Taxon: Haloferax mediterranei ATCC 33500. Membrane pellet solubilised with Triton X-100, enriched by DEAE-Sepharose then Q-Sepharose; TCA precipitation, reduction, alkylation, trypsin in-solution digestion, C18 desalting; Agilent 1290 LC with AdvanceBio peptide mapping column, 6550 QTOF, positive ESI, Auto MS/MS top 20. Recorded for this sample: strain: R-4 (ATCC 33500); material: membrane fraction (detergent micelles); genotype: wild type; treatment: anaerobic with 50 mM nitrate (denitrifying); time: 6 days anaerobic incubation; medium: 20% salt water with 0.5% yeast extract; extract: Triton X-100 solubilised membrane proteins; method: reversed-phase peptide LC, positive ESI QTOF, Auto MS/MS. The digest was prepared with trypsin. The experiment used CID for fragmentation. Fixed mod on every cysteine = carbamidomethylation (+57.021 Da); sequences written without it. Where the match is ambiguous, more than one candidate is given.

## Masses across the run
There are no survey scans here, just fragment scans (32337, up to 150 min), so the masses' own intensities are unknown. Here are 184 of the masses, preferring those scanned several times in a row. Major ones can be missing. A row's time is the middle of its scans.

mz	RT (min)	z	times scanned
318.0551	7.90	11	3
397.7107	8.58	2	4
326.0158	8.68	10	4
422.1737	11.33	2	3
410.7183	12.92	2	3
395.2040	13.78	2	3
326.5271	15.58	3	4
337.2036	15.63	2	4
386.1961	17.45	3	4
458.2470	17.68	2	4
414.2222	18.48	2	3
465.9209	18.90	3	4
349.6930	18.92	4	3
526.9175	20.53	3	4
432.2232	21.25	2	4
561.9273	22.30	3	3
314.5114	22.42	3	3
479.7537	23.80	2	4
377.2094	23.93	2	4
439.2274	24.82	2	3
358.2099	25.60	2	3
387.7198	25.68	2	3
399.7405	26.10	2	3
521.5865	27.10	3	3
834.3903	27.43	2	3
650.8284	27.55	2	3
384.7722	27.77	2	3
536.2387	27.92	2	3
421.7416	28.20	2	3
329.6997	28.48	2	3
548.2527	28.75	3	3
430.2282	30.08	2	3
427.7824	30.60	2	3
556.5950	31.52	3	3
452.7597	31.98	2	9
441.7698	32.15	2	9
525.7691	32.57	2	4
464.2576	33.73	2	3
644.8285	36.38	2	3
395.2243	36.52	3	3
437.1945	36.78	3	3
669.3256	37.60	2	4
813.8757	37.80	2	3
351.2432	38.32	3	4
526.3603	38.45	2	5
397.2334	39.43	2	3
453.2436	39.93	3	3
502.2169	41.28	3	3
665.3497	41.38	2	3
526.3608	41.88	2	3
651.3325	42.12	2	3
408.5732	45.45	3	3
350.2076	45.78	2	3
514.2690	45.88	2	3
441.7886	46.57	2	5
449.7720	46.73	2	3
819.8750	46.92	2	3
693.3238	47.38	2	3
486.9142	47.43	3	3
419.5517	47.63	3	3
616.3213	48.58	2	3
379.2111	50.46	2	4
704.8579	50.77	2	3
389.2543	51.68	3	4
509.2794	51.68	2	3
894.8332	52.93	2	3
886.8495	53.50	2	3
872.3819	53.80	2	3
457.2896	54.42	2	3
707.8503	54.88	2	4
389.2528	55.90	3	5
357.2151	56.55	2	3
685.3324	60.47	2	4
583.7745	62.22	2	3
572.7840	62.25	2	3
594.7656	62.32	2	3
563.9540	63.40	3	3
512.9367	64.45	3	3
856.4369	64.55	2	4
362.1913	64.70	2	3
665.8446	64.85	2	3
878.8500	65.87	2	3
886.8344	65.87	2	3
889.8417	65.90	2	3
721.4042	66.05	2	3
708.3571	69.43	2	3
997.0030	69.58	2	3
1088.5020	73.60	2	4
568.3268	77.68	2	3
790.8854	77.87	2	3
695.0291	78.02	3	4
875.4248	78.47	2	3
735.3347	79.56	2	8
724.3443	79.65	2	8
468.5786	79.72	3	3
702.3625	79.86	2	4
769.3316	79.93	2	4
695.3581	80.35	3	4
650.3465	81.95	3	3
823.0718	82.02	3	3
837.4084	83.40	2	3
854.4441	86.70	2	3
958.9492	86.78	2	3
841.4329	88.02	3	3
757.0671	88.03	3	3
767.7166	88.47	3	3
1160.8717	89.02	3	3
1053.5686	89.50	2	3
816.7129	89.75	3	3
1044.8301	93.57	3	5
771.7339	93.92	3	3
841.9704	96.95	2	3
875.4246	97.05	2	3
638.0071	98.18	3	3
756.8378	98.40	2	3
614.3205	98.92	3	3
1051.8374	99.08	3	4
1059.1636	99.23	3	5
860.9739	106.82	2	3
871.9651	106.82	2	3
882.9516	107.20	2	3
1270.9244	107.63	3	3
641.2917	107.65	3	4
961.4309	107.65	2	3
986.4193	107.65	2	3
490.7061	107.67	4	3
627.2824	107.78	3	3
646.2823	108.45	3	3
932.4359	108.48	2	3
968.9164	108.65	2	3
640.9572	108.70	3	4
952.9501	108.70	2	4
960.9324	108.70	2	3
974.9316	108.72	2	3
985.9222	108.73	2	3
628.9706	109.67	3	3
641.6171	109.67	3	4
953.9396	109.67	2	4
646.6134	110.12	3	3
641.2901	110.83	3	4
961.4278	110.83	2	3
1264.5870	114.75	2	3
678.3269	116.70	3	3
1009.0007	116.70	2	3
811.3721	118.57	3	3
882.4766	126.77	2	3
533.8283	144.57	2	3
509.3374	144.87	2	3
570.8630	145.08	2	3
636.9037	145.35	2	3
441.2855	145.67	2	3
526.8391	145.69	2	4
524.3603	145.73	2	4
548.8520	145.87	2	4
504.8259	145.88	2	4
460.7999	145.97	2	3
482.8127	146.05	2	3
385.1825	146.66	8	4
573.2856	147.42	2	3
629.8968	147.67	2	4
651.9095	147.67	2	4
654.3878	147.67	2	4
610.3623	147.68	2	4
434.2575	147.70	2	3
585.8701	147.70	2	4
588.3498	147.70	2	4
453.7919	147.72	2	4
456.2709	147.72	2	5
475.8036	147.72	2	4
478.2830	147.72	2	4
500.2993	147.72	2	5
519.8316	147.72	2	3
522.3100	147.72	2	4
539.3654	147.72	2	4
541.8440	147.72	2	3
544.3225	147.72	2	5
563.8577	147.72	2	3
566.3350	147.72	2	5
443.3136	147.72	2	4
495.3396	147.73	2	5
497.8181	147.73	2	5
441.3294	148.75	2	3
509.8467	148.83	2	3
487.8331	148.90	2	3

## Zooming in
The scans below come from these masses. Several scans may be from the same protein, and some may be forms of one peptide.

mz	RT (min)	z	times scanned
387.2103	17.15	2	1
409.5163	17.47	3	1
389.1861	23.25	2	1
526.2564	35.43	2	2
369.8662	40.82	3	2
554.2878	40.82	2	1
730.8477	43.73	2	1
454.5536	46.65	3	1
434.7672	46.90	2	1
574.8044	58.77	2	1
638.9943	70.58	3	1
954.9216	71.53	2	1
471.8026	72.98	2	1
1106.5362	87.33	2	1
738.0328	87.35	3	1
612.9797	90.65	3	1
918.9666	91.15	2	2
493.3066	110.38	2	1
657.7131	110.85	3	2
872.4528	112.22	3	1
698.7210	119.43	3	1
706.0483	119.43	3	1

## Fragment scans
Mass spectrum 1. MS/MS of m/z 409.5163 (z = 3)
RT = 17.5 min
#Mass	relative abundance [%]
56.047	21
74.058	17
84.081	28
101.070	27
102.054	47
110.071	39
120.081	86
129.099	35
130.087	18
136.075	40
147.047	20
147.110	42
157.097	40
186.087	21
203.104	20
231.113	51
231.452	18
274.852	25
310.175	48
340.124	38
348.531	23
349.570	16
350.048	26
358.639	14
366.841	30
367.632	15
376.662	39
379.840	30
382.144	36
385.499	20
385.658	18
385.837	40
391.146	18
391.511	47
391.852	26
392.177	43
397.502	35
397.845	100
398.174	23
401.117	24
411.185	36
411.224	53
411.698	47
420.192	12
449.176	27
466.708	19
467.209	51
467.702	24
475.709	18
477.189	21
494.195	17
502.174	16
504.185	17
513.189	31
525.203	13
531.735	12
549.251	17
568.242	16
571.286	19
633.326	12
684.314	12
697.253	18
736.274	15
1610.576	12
Hits:
1. EFEHDGTTYK 99%
Protein: Aconitate hydratase (acnA, I3R1X8)
Peak assignments:
120.081,immonium F
411.224,y3
467.209,y8-NH3++
310.175,y2
102.054,a1
136.075,immonium Y
110.071,immonium H
84.081,immonium K-NH3
466.708,y8-H2O++
697.253,b6-H2O
130.087,y1-NH3
475.709,y8++
549.251,y9++
74.058,immonium T
525.203,b4-H2O
684.314,y6

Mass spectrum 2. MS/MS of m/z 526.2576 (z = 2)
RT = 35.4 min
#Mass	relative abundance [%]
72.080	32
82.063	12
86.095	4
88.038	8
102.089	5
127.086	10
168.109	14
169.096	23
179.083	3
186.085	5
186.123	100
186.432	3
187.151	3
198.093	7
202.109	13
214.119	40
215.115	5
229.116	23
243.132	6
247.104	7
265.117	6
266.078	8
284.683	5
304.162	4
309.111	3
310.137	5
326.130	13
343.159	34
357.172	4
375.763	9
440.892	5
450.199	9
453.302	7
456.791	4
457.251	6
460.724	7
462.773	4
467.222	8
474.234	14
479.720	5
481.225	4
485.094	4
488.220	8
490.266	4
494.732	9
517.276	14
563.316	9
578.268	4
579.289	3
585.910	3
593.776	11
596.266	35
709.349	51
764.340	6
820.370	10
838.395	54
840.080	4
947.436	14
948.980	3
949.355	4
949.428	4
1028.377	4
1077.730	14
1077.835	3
Hits:
1. NVELEYER 99%
Protein: Aconitate hydratase (acnA, I3R1X8)
Peak assignments:
186.123,a2
838.395,y6
709.349,y5
214.119,b2
596.266,y4
343.159,b3
72.080,immonium V
229.116,VE internal
326.130,b3-NH3
820.370,y6-H2O
450.199,y3-NH3
467.222,y3
460.724,y7-NH3++
243.132,EL internal
578.268,y4-H2O
304.162,y2
86.095,immonium L/I

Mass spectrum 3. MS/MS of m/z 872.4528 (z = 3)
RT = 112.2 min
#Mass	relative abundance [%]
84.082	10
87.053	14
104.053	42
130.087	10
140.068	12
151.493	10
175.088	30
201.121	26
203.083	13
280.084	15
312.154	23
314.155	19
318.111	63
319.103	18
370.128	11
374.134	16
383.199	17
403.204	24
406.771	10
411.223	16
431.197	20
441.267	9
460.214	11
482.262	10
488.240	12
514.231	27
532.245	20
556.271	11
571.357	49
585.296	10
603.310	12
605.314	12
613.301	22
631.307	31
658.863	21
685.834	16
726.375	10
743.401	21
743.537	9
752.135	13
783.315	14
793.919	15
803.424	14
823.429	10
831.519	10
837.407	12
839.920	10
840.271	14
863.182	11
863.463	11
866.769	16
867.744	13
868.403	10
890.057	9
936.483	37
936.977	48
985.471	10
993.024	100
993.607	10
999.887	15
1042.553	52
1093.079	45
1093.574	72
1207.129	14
Hits:
1. MADLTVLEEQGLCDLDKLPVSIR 90%
Protein: Aconitate hydratase (acnA, I3R1X8)
Peak assignments:
993.024,y17++
1093.574,y19++ iso1
318.111,b3
1042.553,y18++
571.357,y5
936.977,y16++ iso1
1093.079,y19++
104.053,immonium M
936.483,y16++
631.307,b6
175.088,a2
514.231,b5-H2O
201.121,TV internal
403.204,a4
613.301,b6-H2O
743.401,y13++
532.245,b5
431.197,b4
866.769,precursor-NH3+++
1207.129,y21++
203.083,b2
863.463,y15-NH3++
406.771,y7++
726.375,b7-H2O

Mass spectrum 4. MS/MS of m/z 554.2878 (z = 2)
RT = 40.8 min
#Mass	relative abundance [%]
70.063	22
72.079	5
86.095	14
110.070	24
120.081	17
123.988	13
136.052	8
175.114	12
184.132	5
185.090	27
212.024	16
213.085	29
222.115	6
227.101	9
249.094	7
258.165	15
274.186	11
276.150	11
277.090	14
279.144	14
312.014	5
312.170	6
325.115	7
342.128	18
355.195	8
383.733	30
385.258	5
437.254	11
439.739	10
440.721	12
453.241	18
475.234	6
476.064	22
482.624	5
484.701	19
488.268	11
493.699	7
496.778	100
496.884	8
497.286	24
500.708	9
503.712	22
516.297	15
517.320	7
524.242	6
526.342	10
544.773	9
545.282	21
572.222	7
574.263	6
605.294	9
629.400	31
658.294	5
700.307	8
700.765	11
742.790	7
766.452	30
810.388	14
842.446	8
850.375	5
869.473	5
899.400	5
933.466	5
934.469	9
Hits:
1. DPEHIELVR 90%
Protein: Aconitate hydratase (acnA, I3R1X8)
Peak assignments:
496.778,y8++
629.400,y5
766.452,y6
383.733,y6++
213.085,b2
185.090,a2
110.070,immonium H
70.063,immonium P
545.282,precursor-H2O++
342.128,b3
86.095,immonium L/I
274.186,y2
488.268,y8-NH3++
439.739,y7-NH3++
227.101,PE internal
574.263,b5-H2O
72.079,immonium V
933.466,b8

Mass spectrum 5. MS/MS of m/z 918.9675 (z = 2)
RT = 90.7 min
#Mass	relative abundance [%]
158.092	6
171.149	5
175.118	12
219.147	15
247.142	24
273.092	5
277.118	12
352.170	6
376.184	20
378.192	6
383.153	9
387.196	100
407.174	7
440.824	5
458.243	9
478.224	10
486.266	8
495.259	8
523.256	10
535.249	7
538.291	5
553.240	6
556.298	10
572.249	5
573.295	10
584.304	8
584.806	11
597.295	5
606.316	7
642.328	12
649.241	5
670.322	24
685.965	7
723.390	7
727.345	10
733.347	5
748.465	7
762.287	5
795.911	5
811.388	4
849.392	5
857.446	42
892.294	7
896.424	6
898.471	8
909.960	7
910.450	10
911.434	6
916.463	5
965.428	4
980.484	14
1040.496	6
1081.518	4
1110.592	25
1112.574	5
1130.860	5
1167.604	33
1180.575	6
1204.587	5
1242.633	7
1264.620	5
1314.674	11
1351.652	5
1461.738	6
Hits:
1. FVEFFGPGVGNLSVPDR 99%
Protein: Aconitate hydratase (acnA, I3R1X8)
Peak assignments:
387.196,y3
857.446,y8
1167.604,y12
1110.592,y11
670.322,b5
247.142,b2
376.184,b3
219.147,a2
980.484,b9
642.328,a5
175.118,y1
277.118,EF internal
1314.674,y13
584.806,y12++ iso1
910.450,precursor-NH3++
573.295,y5
727.345,b6
523.256,b4
486.266,y4
495.259,a4
584.304,y12++
909.960,precursor-H2O++
158.092,y1-NH3
1461.738,y14
1264.620,b12
1351.652,b13

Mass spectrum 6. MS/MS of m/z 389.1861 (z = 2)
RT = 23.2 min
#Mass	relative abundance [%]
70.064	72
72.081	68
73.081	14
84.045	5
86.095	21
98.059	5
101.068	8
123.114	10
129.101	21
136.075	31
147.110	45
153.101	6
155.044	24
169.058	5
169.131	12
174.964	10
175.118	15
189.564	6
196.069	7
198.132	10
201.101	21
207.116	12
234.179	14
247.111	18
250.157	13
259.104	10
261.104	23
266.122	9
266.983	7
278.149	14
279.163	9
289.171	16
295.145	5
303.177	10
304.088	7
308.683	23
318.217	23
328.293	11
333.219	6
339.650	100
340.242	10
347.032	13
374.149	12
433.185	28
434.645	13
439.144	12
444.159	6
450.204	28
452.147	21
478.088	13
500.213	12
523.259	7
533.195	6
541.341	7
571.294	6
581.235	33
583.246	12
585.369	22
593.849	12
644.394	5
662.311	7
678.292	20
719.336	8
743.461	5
Hits:
1. VPMGDMK 98%
Protein: Aconitate hydratase (acnA, I3R1X8)
Peak assignments:
339.650,y6++
70.064,immonium P
72.081,immonium V
147.110,y1
581.235,y5
450.204,y4
129.101,y1-H2O
678.292,y6
278.149,y2
500.213,b5
169.131,a2

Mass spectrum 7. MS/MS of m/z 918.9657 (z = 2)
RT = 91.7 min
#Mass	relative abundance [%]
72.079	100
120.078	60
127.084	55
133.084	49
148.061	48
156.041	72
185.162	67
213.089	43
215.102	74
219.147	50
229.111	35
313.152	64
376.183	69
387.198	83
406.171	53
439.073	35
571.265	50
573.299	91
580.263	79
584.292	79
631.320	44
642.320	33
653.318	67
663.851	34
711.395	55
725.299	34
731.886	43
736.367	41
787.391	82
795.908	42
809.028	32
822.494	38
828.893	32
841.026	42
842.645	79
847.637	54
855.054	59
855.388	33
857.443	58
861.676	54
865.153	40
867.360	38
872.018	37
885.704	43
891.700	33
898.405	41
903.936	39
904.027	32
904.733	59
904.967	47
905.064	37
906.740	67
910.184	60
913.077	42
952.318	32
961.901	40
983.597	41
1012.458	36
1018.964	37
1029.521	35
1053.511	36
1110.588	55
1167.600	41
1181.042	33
Same precursor as scan 5. The peaks in common include that scan's b3, y3, y5, y8, y11 and y12.
Hits:
1. FVEFFGPGVGNLSVPDR 90%
Protein: Aconitate hydratase (acnA, I3R1X8)
Peak assignments:
72.079,immonium V
573.299,y5
387.198,y3
787.391,y15-NH3++
376.183,b3
120.078,immonium F
857.443,y8
1110.588,y11
219.147,a2
795.908,y15++
1167.600,y12

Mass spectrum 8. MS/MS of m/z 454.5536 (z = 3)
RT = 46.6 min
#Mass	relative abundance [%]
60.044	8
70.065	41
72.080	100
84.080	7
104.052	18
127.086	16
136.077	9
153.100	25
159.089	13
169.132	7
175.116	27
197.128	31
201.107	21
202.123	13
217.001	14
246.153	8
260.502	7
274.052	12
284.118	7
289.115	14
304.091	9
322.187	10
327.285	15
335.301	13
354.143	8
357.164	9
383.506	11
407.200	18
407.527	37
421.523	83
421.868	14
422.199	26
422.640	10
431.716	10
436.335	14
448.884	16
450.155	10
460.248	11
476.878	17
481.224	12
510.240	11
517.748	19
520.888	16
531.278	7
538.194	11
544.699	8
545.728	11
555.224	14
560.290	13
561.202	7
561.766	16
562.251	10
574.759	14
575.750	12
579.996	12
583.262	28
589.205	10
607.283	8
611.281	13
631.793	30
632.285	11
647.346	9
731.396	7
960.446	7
Hits:
1. VPMGDMK(carb)THFR 90%
Protein: Aconitate hydratase (acnA, I3R1X8)
Peak assignments:
72.080,immonium V
70.065,immonium P
197.128,b2
631.793,y10++
583.262,y9++
175.116,y1
517.748,y8++
104.052,immonium M
448.884,precursor-NH3+++
574.759,y9-NH3++
560.290,y4
431.716,y6++
322.187,y2
169.132,a2
731.396,y5
960.446,y7-NH3

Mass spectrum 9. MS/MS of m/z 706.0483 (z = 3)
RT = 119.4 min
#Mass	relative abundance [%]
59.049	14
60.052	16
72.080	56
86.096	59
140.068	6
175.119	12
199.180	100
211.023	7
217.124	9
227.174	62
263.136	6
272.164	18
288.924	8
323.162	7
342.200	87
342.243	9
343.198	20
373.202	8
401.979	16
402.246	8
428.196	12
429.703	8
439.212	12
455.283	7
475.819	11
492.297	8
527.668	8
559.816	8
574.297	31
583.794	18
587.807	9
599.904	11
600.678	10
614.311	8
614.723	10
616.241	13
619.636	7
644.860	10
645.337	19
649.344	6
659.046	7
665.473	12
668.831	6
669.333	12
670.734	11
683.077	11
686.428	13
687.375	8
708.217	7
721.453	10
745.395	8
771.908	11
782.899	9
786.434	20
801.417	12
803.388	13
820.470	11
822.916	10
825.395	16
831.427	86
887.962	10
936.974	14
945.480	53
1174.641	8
Hits:
1. LLDLPEVLGETLGVAGDVQR with a sodium ion in place of a proton (+21.982 Da); the site is not settled 90%
Protein: Anion-transporting ATPase (tpa06, I3RAB7)
Peak assignments:
199.180,a2
342.200,b3
831.427,y16++
227.174,b2
86.096,immonium L/I
72.080,immonium V
945.480,y18++
574.297,y5
645.337,y6
583.794,y11++
936.974,y18-NH3++
801.417,y8
175.119,y1
822.916,y16-NH3++
887.962,y17++
782.899,y15++
402.246,y3
455.283,b4

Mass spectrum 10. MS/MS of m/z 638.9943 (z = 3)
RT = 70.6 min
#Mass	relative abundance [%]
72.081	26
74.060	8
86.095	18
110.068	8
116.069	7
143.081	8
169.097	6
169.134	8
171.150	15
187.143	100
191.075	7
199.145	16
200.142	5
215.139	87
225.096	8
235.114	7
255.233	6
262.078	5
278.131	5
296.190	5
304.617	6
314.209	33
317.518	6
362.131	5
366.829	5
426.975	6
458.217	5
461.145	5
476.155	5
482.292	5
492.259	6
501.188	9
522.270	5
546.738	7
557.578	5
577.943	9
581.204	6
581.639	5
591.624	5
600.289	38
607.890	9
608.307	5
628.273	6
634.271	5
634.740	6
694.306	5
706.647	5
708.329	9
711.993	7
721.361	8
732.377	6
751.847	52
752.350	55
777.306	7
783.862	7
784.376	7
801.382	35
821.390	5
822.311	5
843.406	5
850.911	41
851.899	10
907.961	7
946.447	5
Hits:
1. TLVVSTDPAHSLGDAFER 90%
Protein: Anion-transporting ATPase (tpa06, I3RAB7)
Peak assignments:
187.143,a2
215.139,b2
752.350,y14++ iso1
751.847,y14++
850.911,y16++
600.289,y11++
801.382,y15++
314.209,b3
72.081,immonium V
86.095,immonium L/I
199.145,VV internal
171.150,VV-CO internal
708.329,y13++
225.096,HS internal
74.060,a1
169.097,PA internal
482.292,b5-H2O
694.306,y6
522.270,y4

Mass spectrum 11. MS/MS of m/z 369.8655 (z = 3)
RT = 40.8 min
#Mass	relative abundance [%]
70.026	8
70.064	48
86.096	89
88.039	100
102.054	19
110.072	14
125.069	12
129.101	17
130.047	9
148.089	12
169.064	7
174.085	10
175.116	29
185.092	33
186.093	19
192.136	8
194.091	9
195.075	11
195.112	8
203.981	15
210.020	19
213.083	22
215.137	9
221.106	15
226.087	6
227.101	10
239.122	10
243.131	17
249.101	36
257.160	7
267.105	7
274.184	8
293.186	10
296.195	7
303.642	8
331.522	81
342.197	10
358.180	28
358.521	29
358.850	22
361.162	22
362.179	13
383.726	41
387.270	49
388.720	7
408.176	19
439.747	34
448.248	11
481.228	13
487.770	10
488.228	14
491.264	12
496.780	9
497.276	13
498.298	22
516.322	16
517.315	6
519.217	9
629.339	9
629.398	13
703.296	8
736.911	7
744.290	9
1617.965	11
Same neutral mass as scan 4, in a different charge state and at about the same time. Recurring here: that scan's b2, y2, y5, y6++ and y8++.
Hits:
1. DPEHIELVR 99%
Protein: Aconitate hydratase (acnA, I3R1X8)
Peak assignments:
88.039,a1
86.096,immonium L/I
331.522,y8+++
387.270,y3
70.064,immonium P
383.726,y6++
439.747,y7-NH3++
185.092,a2
175.116,y1
213.083,b2
361.162,b6++
498.298,y4-H2O
102.054,immonium E
243.131,IE internal
516.322,y4
110.072,immonium H
629.398,y5
448.248,y7++
195.075,b2-H2O
342.197,ELV internal
487.770,y8-H2O++
227.101,PE internal
496.780,y8++
215.137,IE-CO internal
274.184,y2
703.296,b6-H2O
267.105,EH internal
257.160,y2-NH3

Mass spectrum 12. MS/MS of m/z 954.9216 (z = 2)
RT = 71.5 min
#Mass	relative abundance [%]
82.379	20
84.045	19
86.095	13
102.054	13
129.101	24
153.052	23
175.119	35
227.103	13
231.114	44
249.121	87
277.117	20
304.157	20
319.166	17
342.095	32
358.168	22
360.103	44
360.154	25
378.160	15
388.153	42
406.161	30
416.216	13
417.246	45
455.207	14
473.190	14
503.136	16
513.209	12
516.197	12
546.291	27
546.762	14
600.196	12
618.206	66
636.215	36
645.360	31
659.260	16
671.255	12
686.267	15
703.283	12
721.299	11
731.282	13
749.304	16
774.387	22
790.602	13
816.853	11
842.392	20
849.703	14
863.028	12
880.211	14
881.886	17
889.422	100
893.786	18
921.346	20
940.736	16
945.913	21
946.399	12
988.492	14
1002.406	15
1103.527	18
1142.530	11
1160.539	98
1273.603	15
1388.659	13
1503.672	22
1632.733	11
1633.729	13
Hits:
1. EFEDDLGDVDEVELER 99%
Protein: Aconitate hydratase (acnA, I3R1X8)
Peak assignments:
889.422,y7
1160.539,y10
249.121,a2
618.206,b5-H2O
417.246,y3
360.103,EDD internal
388.153,b3-H2O
636.215,b5
175.119,y1
342.095,EDD-H2O internal
645.360,y5
406.161,b3
546.291,y4
1503.672,y13
774.387,y6
945.913,precursor-H2O++
304.157,y2
921.346,b8
277.117,b2
84.045,immonium E-H2O
1103.527,y9
881.886,y15-NH3++
749.304,b6
1002.406,b9-H2O
1273.603,y11
378.160,a3
988.492,y8
473.190,EDDL internal
86.095,immonium L/I
102.054,a1
1388.659,y12
731.282,b6-H2O
1633.729,y14 iso1
946.399,precursor-NH3++
721.299,a6
1142.530,y10-H2O
816.853,y14++
1632.733,y14

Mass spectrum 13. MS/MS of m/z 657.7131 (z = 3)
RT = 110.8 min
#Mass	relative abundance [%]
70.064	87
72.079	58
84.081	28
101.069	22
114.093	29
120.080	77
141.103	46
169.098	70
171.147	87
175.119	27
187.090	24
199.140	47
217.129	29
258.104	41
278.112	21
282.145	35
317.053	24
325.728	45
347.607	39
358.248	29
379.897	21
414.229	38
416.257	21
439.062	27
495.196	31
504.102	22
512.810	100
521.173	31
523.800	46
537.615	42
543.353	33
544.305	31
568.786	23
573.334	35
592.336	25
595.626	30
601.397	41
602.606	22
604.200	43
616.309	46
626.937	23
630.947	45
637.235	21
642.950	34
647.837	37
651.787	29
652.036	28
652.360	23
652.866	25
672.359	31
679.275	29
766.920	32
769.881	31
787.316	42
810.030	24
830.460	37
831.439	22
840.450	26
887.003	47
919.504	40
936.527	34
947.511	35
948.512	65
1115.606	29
Hits: no reliable match

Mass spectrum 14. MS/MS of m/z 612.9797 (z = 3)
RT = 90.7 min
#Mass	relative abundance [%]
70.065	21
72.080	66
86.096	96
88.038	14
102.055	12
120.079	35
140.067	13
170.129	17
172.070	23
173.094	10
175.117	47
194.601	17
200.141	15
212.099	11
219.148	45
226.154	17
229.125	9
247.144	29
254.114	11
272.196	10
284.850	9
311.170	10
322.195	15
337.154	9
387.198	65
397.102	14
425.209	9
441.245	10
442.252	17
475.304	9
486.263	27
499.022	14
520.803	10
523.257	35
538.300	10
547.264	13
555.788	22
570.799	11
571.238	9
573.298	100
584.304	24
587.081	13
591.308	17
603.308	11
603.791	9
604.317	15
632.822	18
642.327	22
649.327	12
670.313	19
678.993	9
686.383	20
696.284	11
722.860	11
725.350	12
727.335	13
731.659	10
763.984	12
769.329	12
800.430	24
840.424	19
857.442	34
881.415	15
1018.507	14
The same neutral mass as scan 7, at another charge. The peaks in common include scan 7's y3, y5 and y8.
Hits:
1. FVEFFGPGVGNLSVPDR 99%
Protein: Aconitate hydratase (acnA, I3R1X8)
Peak assignments:
573.298,y5
86.096,immonium L/I
72.080,immonium V
387.198,y3
175.117,y1
219.148,a2
120.079,immonium F
523.257,b4
857.442,y8
247.144,b2
486.263,y4
800.430,y7
584.304,y12++
172.070,GN internal
555.788,y11++
642.327,a5
70.065,immonium P
686.383,y6
840.424,y8-NH3
670.313,b5
881.415,b8
88.038,immonium D
727.335,b6
102.055,immonium E
649.327,y13-NH3++
722.860,y14-NH3++
311.170,GPGV internal
425.209,PGVGN internal

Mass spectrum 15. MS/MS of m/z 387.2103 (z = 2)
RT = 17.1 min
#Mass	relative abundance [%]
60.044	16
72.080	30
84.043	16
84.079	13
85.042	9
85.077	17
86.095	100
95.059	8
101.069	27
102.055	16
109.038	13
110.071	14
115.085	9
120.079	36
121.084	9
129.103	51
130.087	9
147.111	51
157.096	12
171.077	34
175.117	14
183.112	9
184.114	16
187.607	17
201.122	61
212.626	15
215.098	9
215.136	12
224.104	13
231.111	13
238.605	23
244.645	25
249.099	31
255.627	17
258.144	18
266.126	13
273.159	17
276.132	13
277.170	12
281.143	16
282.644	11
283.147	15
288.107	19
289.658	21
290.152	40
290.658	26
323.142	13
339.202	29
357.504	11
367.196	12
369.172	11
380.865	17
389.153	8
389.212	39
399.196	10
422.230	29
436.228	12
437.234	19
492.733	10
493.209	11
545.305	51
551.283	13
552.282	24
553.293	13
Hits:
1. EVGVVDR 55%
2. other 45%
Protein: Aconitate hydratase (acnA, I3R1X8), if the peptide is right
Peak assignments:
201.122,a2
545.305,y5
389.212,y3
72.080,immonium V
244.645,y4++
258.144,a3
273.159,y5++
102.055,a1
84.043,immonium E-H2O
175.117,y1
367.196,b4-H2O

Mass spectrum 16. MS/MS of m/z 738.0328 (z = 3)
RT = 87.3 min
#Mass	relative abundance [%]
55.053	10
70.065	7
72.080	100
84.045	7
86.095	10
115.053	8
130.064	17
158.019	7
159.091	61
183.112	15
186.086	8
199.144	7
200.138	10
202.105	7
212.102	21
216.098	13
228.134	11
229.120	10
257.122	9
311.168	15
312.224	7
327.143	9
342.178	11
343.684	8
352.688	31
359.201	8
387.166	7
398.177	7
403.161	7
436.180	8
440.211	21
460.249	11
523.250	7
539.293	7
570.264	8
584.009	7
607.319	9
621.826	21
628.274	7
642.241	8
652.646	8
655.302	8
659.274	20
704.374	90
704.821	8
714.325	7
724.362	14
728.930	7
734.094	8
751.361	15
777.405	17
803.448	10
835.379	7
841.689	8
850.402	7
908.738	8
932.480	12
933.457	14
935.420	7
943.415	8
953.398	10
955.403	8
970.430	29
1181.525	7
Hits:
1. NAASWEPDVPNVEVPFTPSR 90%
Protein: Aconitate hydratase (acnA, I3R1X8)
Peak assignments:
72.080,immonium V
704.374,y6
159.091,immonium W
352.688,y6++
970.430,b9
621.826,y11++
440.211,PNVE internal
212.102,PN internal
659.274,b6
777.405,y14++
311.168,VPN internal
932.480,y8
460.249,y4
342.178,y3-NH3
803.448,y7
229.120,VE internal
953.398,b9-NH3
257.122,b3
607.319,y5
186.086,b2
343.684,y6-H2O++
642.241,b6-NH3
359.201,y3
1181.525,b11
403.161,SWE internal
70.065,immonium P
84.045,immonium E-H2O
523.250,PDVPN internal

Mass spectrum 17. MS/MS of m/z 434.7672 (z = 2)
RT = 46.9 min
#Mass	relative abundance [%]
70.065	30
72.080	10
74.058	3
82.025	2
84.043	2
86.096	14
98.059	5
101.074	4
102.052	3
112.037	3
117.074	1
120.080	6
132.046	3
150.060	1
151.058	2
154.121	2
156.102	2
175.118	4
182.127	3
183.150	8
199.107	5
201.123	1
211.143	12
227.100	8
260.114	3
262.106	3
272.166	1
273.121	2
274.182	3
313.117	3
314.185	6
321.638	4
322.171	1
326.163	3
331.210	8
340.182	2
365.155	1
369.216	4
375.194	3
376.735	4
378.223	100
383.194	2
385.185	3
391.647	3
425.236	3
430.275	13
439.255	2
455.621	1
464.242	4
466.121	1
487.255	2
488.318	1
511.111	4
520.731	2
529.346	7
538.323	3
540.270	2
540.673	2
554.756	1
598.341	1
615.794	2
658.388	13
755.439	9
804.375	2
Hits:
1. LPEVVGVR 99%
Protein: Aconitate hydratase (acnA, I3R1X8)
Peak assignments:
378.223,y7++
70.065,immonium P
86.096,immonium L/I
658.388,y6
430.275,y4
211.143,b2
72.080,immonium V
755.439,y7
183.150,a2
331.210,y3
227.100,PE internal
529.346,y5
314.185,y3-NH3
199.107,PE-CO internal
369.216,y7-H2O++
175.118,y1
538.323,b5
425.236,PEVV internal
340.182,b3
439.255,b4
84.043,immonium E-H2O

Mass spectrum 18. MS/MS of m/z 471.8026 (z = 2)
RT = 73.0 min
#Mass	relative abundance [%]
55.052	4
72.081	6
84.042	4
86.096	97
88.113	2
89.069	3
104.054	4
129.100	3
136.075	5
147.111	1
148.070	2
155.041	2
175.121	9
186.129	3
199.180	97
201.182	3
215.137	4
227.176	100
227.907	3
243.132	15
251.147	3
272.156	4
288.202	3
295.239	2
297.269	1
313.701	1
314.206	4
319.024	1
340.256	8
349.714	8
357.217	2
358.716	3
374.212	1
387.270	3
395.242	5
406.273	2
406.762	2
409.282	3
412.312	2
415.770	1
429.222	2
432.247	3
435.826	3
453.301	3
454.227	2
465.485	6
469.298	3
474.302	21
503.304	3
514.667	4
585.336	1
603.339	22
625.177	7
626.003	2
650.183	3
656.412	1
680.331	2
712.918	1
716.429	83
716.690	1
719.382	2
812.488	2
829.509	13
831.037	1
Hits:
1. ILLESVLR 99%
Protein: Aconitate hydratase (acnA, I3R1X8)
Peak assignments:
227.176,b2
199.180,a2
86.096,immonium L/I
716.429,y6
603.339,y5
474.302,y4
243.132,LE internal
829.509,y7
175.121,y1
340.256,b3
349.714,y6-H2O++
72.081,immonium V
215.137,LE-CO internal
288.202,y2
469.298,b4
358.716,y6++
387.270,y3
812.488,y7-NH3
585.336,y5-H2O

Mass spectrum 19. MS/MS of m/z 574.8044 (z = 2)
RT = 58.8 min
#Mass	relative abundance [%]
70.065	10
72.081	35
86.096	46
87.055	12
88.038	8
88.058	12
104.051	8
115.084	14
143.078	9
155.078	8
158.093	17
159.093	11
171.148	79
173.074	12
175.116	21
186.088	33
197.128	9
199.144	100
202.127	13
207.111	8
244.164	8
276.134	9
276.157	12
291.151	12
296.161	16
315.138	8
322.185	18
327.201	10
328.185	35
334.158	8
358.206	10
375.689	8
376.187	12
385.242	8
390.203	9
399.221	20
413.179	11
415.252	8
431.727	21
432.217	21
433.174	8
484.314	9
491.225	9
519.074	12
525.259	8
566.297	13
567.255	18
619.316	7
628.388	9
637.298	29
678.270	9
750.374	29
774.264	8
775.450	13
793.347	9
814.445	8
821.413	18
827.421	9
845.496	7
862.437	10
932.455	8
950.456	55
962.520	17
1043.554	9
Hits:
1. VVEALADEFR 99%
Protein: Anion-transporting ATPase (tpa06, I3RAB7)
Peak assignments:
199.144,b2
171.148,a2
950.456,y8
86.096,immonium L/I
72.081,immonium V
328.185,b3
637.298,y5
750.374,y6
175.116,y1
399.221,b4
821.413,y7
322.185,y2
158.093,y1-NH3
566.297,precursor-NH3++
827.421,b8
932.455,y8-H2O
525.259,y9++
88.038,immonium D
375.689,y6++

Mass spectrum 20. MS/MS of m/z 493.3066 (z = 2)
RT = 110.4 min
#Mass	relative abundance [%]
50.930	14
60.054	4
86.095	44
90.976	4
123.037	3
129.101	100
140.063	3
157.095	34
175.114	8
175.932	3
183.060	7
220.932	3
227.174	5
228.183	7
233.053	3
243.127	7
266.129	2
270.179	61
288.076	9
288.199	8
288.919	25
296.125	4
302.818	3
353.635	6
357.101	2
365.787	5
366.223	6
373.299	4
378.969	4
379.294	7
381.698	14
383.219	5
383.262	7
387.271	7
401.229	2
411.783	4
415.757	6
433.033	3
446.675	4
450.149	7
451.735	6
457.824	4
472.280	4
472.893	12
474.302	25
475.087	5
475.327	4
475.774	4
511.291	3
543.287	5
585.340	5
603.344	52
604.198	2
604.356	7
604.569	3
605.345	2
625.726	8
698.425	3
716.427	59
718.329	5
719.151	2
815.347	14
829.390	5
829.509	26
Relative to scan 18, this peptide measures about 43.01 Da heavier. The peaks in common include scan 18's y2, y3, y4, y5, y6 and y7. Moved by the same mass: that scan's b2 to 270.179, b3 to 383.262.
Hits:
1. (carb)-ILLESVLR 85%
2. other 15%
Protein: Aconitate hydratase (acnA, I3R1X8)
Peak assignments:
129.101,a1
270.179,b2
716.427,y6
603.344,y5
86.095,immonium L/I
157.095,b1
829.509,y7
474.302,y4
288.199,y2
383.262,b3
387.271,y3
227.174,LL internal
585.340,y5-H2O
698.425,y6-H2O

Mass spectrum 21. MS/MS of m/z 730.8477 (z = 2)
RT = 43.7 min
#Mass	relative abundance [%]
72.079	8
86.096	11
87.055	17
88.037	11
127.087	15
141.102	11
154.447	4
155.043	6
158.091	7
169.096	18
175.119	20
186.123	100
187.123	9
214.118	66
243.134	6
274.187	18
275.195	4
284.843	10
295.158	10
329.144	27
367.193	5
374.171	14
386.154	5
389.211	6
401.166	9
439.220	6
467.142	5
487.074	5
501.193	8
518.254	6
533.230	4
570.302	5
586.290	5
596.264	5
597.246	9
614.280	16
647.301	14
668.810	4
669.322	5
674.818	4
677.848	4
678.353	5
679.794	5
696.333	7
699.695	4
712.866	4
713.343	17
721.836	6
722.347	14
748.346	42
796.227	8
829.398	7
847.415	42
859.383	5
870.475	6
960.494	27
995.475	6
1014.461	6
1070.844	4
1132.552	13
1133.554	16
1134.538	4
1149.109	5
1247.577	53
Hits:
1. NVDGDIVTEEDVR 99%
Protein: Aconitate hydratase (acnA, I3R1X8)
Peak assignments:
186.123,a2
214.118,b2
1247.577,y11
748.346,y6
847.415,y7
329.144,b3
960.494,y8
175.119,y1
274.187,y2
713.343,b7
87.055,a1
614.280,b6
1133.554,y10 iso1
647.301,y5
722.347,precursor-NH3++
1132.552,y10
86.096,immonium L/I
597.246,b6-NH3
401.166,DGDI internal
501.193,b5
72.079,immonium V
158.091,y1-NH3
696.333,b7-NH3
829.398,y7-H2O
389.211,y3
721.836,precursor-H2O++
518.254,y4
596.264,b6-H2O

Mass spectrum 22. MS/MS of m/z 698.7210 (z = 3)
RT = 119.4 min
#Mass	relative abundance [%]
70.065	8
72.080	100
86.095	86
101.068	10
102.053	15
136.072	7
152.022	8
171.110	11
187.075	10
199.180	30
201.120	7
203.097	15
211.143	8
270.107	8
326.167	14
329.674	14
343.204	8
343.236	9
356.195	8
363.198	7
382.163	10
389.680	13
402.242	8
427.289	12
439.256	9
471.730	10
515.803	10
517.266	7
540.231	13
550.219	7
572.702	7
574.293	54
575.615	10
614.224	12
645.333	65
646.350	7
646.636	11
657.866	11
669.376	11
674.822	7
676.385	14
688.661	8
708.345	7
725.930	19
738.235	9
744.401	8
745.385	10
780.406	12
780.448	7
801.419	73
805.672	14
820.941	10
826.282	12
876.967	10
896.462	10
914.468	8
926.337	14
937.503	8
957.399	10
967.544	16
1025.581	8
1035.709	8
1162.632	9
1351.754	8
Against scan 9, this peptide measures about 21.98 Da lighter. Recurring here: that scan's y3, y5, y6 and y8. Moved by the same mass, divided by the ion's charge: that scan's y17++ to 876.967.
Hits:
1. LLDLPEVLGETLGVAGDVQR 90%
Protein: Anion-transporting ATPase (tpa06, I3RAB7)
Peak assignments:
72.080,immonium V
86.095,immonium L/I
801.419,y8
645.333,y6
574.293,y5
199.180,a2
657.866,y13++
876.967,y17++
1162.632,b11-H2O
439.256,LDLP internal
70.065,immonium P
211.143,LP internal
744.401,y7
402.242,y3
780.448,b7
517.266,y4

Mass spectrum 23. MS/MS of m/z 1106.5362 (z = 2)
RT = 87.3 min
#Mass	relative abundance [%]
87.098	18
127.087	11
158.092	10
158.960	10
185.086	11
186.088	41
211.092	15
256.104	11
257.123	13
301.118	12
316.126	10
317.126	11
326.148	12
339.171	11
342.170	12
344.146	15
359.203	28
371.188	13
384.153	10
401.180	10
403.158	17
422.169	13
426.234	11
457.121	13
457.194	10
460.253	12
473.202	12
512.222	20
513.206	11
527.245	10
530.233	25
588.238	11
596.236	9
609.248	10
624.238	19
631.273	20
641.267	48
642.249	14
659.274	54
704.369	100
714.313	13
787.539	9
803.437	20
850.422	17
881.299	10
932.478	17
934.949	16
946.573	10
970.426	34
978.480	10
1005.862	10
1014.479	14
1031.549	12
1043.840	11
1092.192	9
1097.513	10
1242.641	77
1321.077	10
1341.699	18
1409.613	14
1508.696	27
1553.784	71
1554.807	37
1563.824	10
The same neutral mass as scan 16, in a different charge state and at about the same time. Shared peaks include that scan's b3, b6, b9, y3, y4, y6, y7 and y8.
Hits:
1. NAASWEPDVPNVEVPFTPSR 99%
Protein: Aconitate hydratase (acnA, I3R1X8)
Peak assignments:
704.369,y6
1242.641,y11
1553.784,y14
659.274,b6
641.267,b6-H2O
186.088,b2
970.426,b9
359.203,y3
1508.696,b14
530.233,b5
803.437,y7
512.222,b5-H2O
1341.699,y12
932.478,y8
403.158,SWE internal
934.949,y16++
642.249,b6-NH3
1409.613,b13
257.123,b3
1031.549,y9
460.253,y4
342.170,y3-NH3
326.148,b4-H2O
513.206,b5-NH3
316.126,WE internal
158.092,a2
1097.513,precursor-H2O++
978.480,y17++

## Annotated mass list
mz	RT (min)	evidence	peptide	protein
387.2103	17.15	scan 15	EVGVVDR (uncertain)	acnA, if the peptide is right
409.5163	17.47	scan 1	EFEHDGTTYK	acnA
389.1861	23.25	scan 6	VPMGDMK	acnA
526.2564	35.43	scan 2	NVELEYER	acnA
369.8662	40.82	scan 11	DPEHIELVR	acnA
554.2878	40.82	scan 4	DPEHIELVR	acnA
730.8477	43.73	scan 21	NVDGDIVTEEDVR	acnA
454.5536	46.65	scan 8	VPMGDMK(carb)THFR	acnA
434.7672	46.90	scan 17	LPEVVGVR	acnA
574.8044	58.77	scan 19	VVEALADEFR	tpa06
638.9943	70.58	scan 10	TLVVSTDPAHSLGDAFER	tpa06
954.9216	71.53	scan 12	EFEDDLGDVDEVELER	acnA
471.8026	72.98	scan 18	ILLESVLR	acnA
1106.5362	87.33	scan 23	NAASWEPDVPNVEVPFTPSR	acnA
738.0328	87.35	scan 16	NAASWEPDVPNVEVPFTPSR	acnA
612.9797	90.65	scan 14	FVEFFGPGVGNLSVPDR	acnA
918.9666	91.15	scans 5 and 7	FVEFFGPGVGNLSVPDR	acnA
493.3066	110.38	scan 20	(carb)-ILLESVLR	acnA
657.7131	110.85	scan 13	not assigned	-
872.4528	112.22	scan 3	MADLTVLEEQGLCDLDKLPVSIR	acnA
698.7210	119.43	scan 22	LLDLPEVLGETLGVAGDVQR	tpa06
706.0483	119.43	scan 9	LLDLPEVLGETLGVAGDVQR with a sodium ion in place of a proton (+21.982 Da); the site is not settled	tpa06

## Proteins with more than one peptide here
- Scans 1, 2, 3, 4, 5, 6, 7, 8, 11, 12, 14, 16, 17, 18, 20, 21 and 23: 12 peptides of Aconitate hydratase (acnA, I3R1X8). These scans cover residues 12-85, 145-152, 246-253, 284-300, 333-341, 382-392 and 398-413 of its 926 residues. Scan 15 may belong here too.
- Scans 9, 10, 19 and 22: 3 peptides of Anion-transporting ATPase (tpa06, I3RAB7). These scans cover residues 44-61, 91-100 and 156-175 of its 321 residues.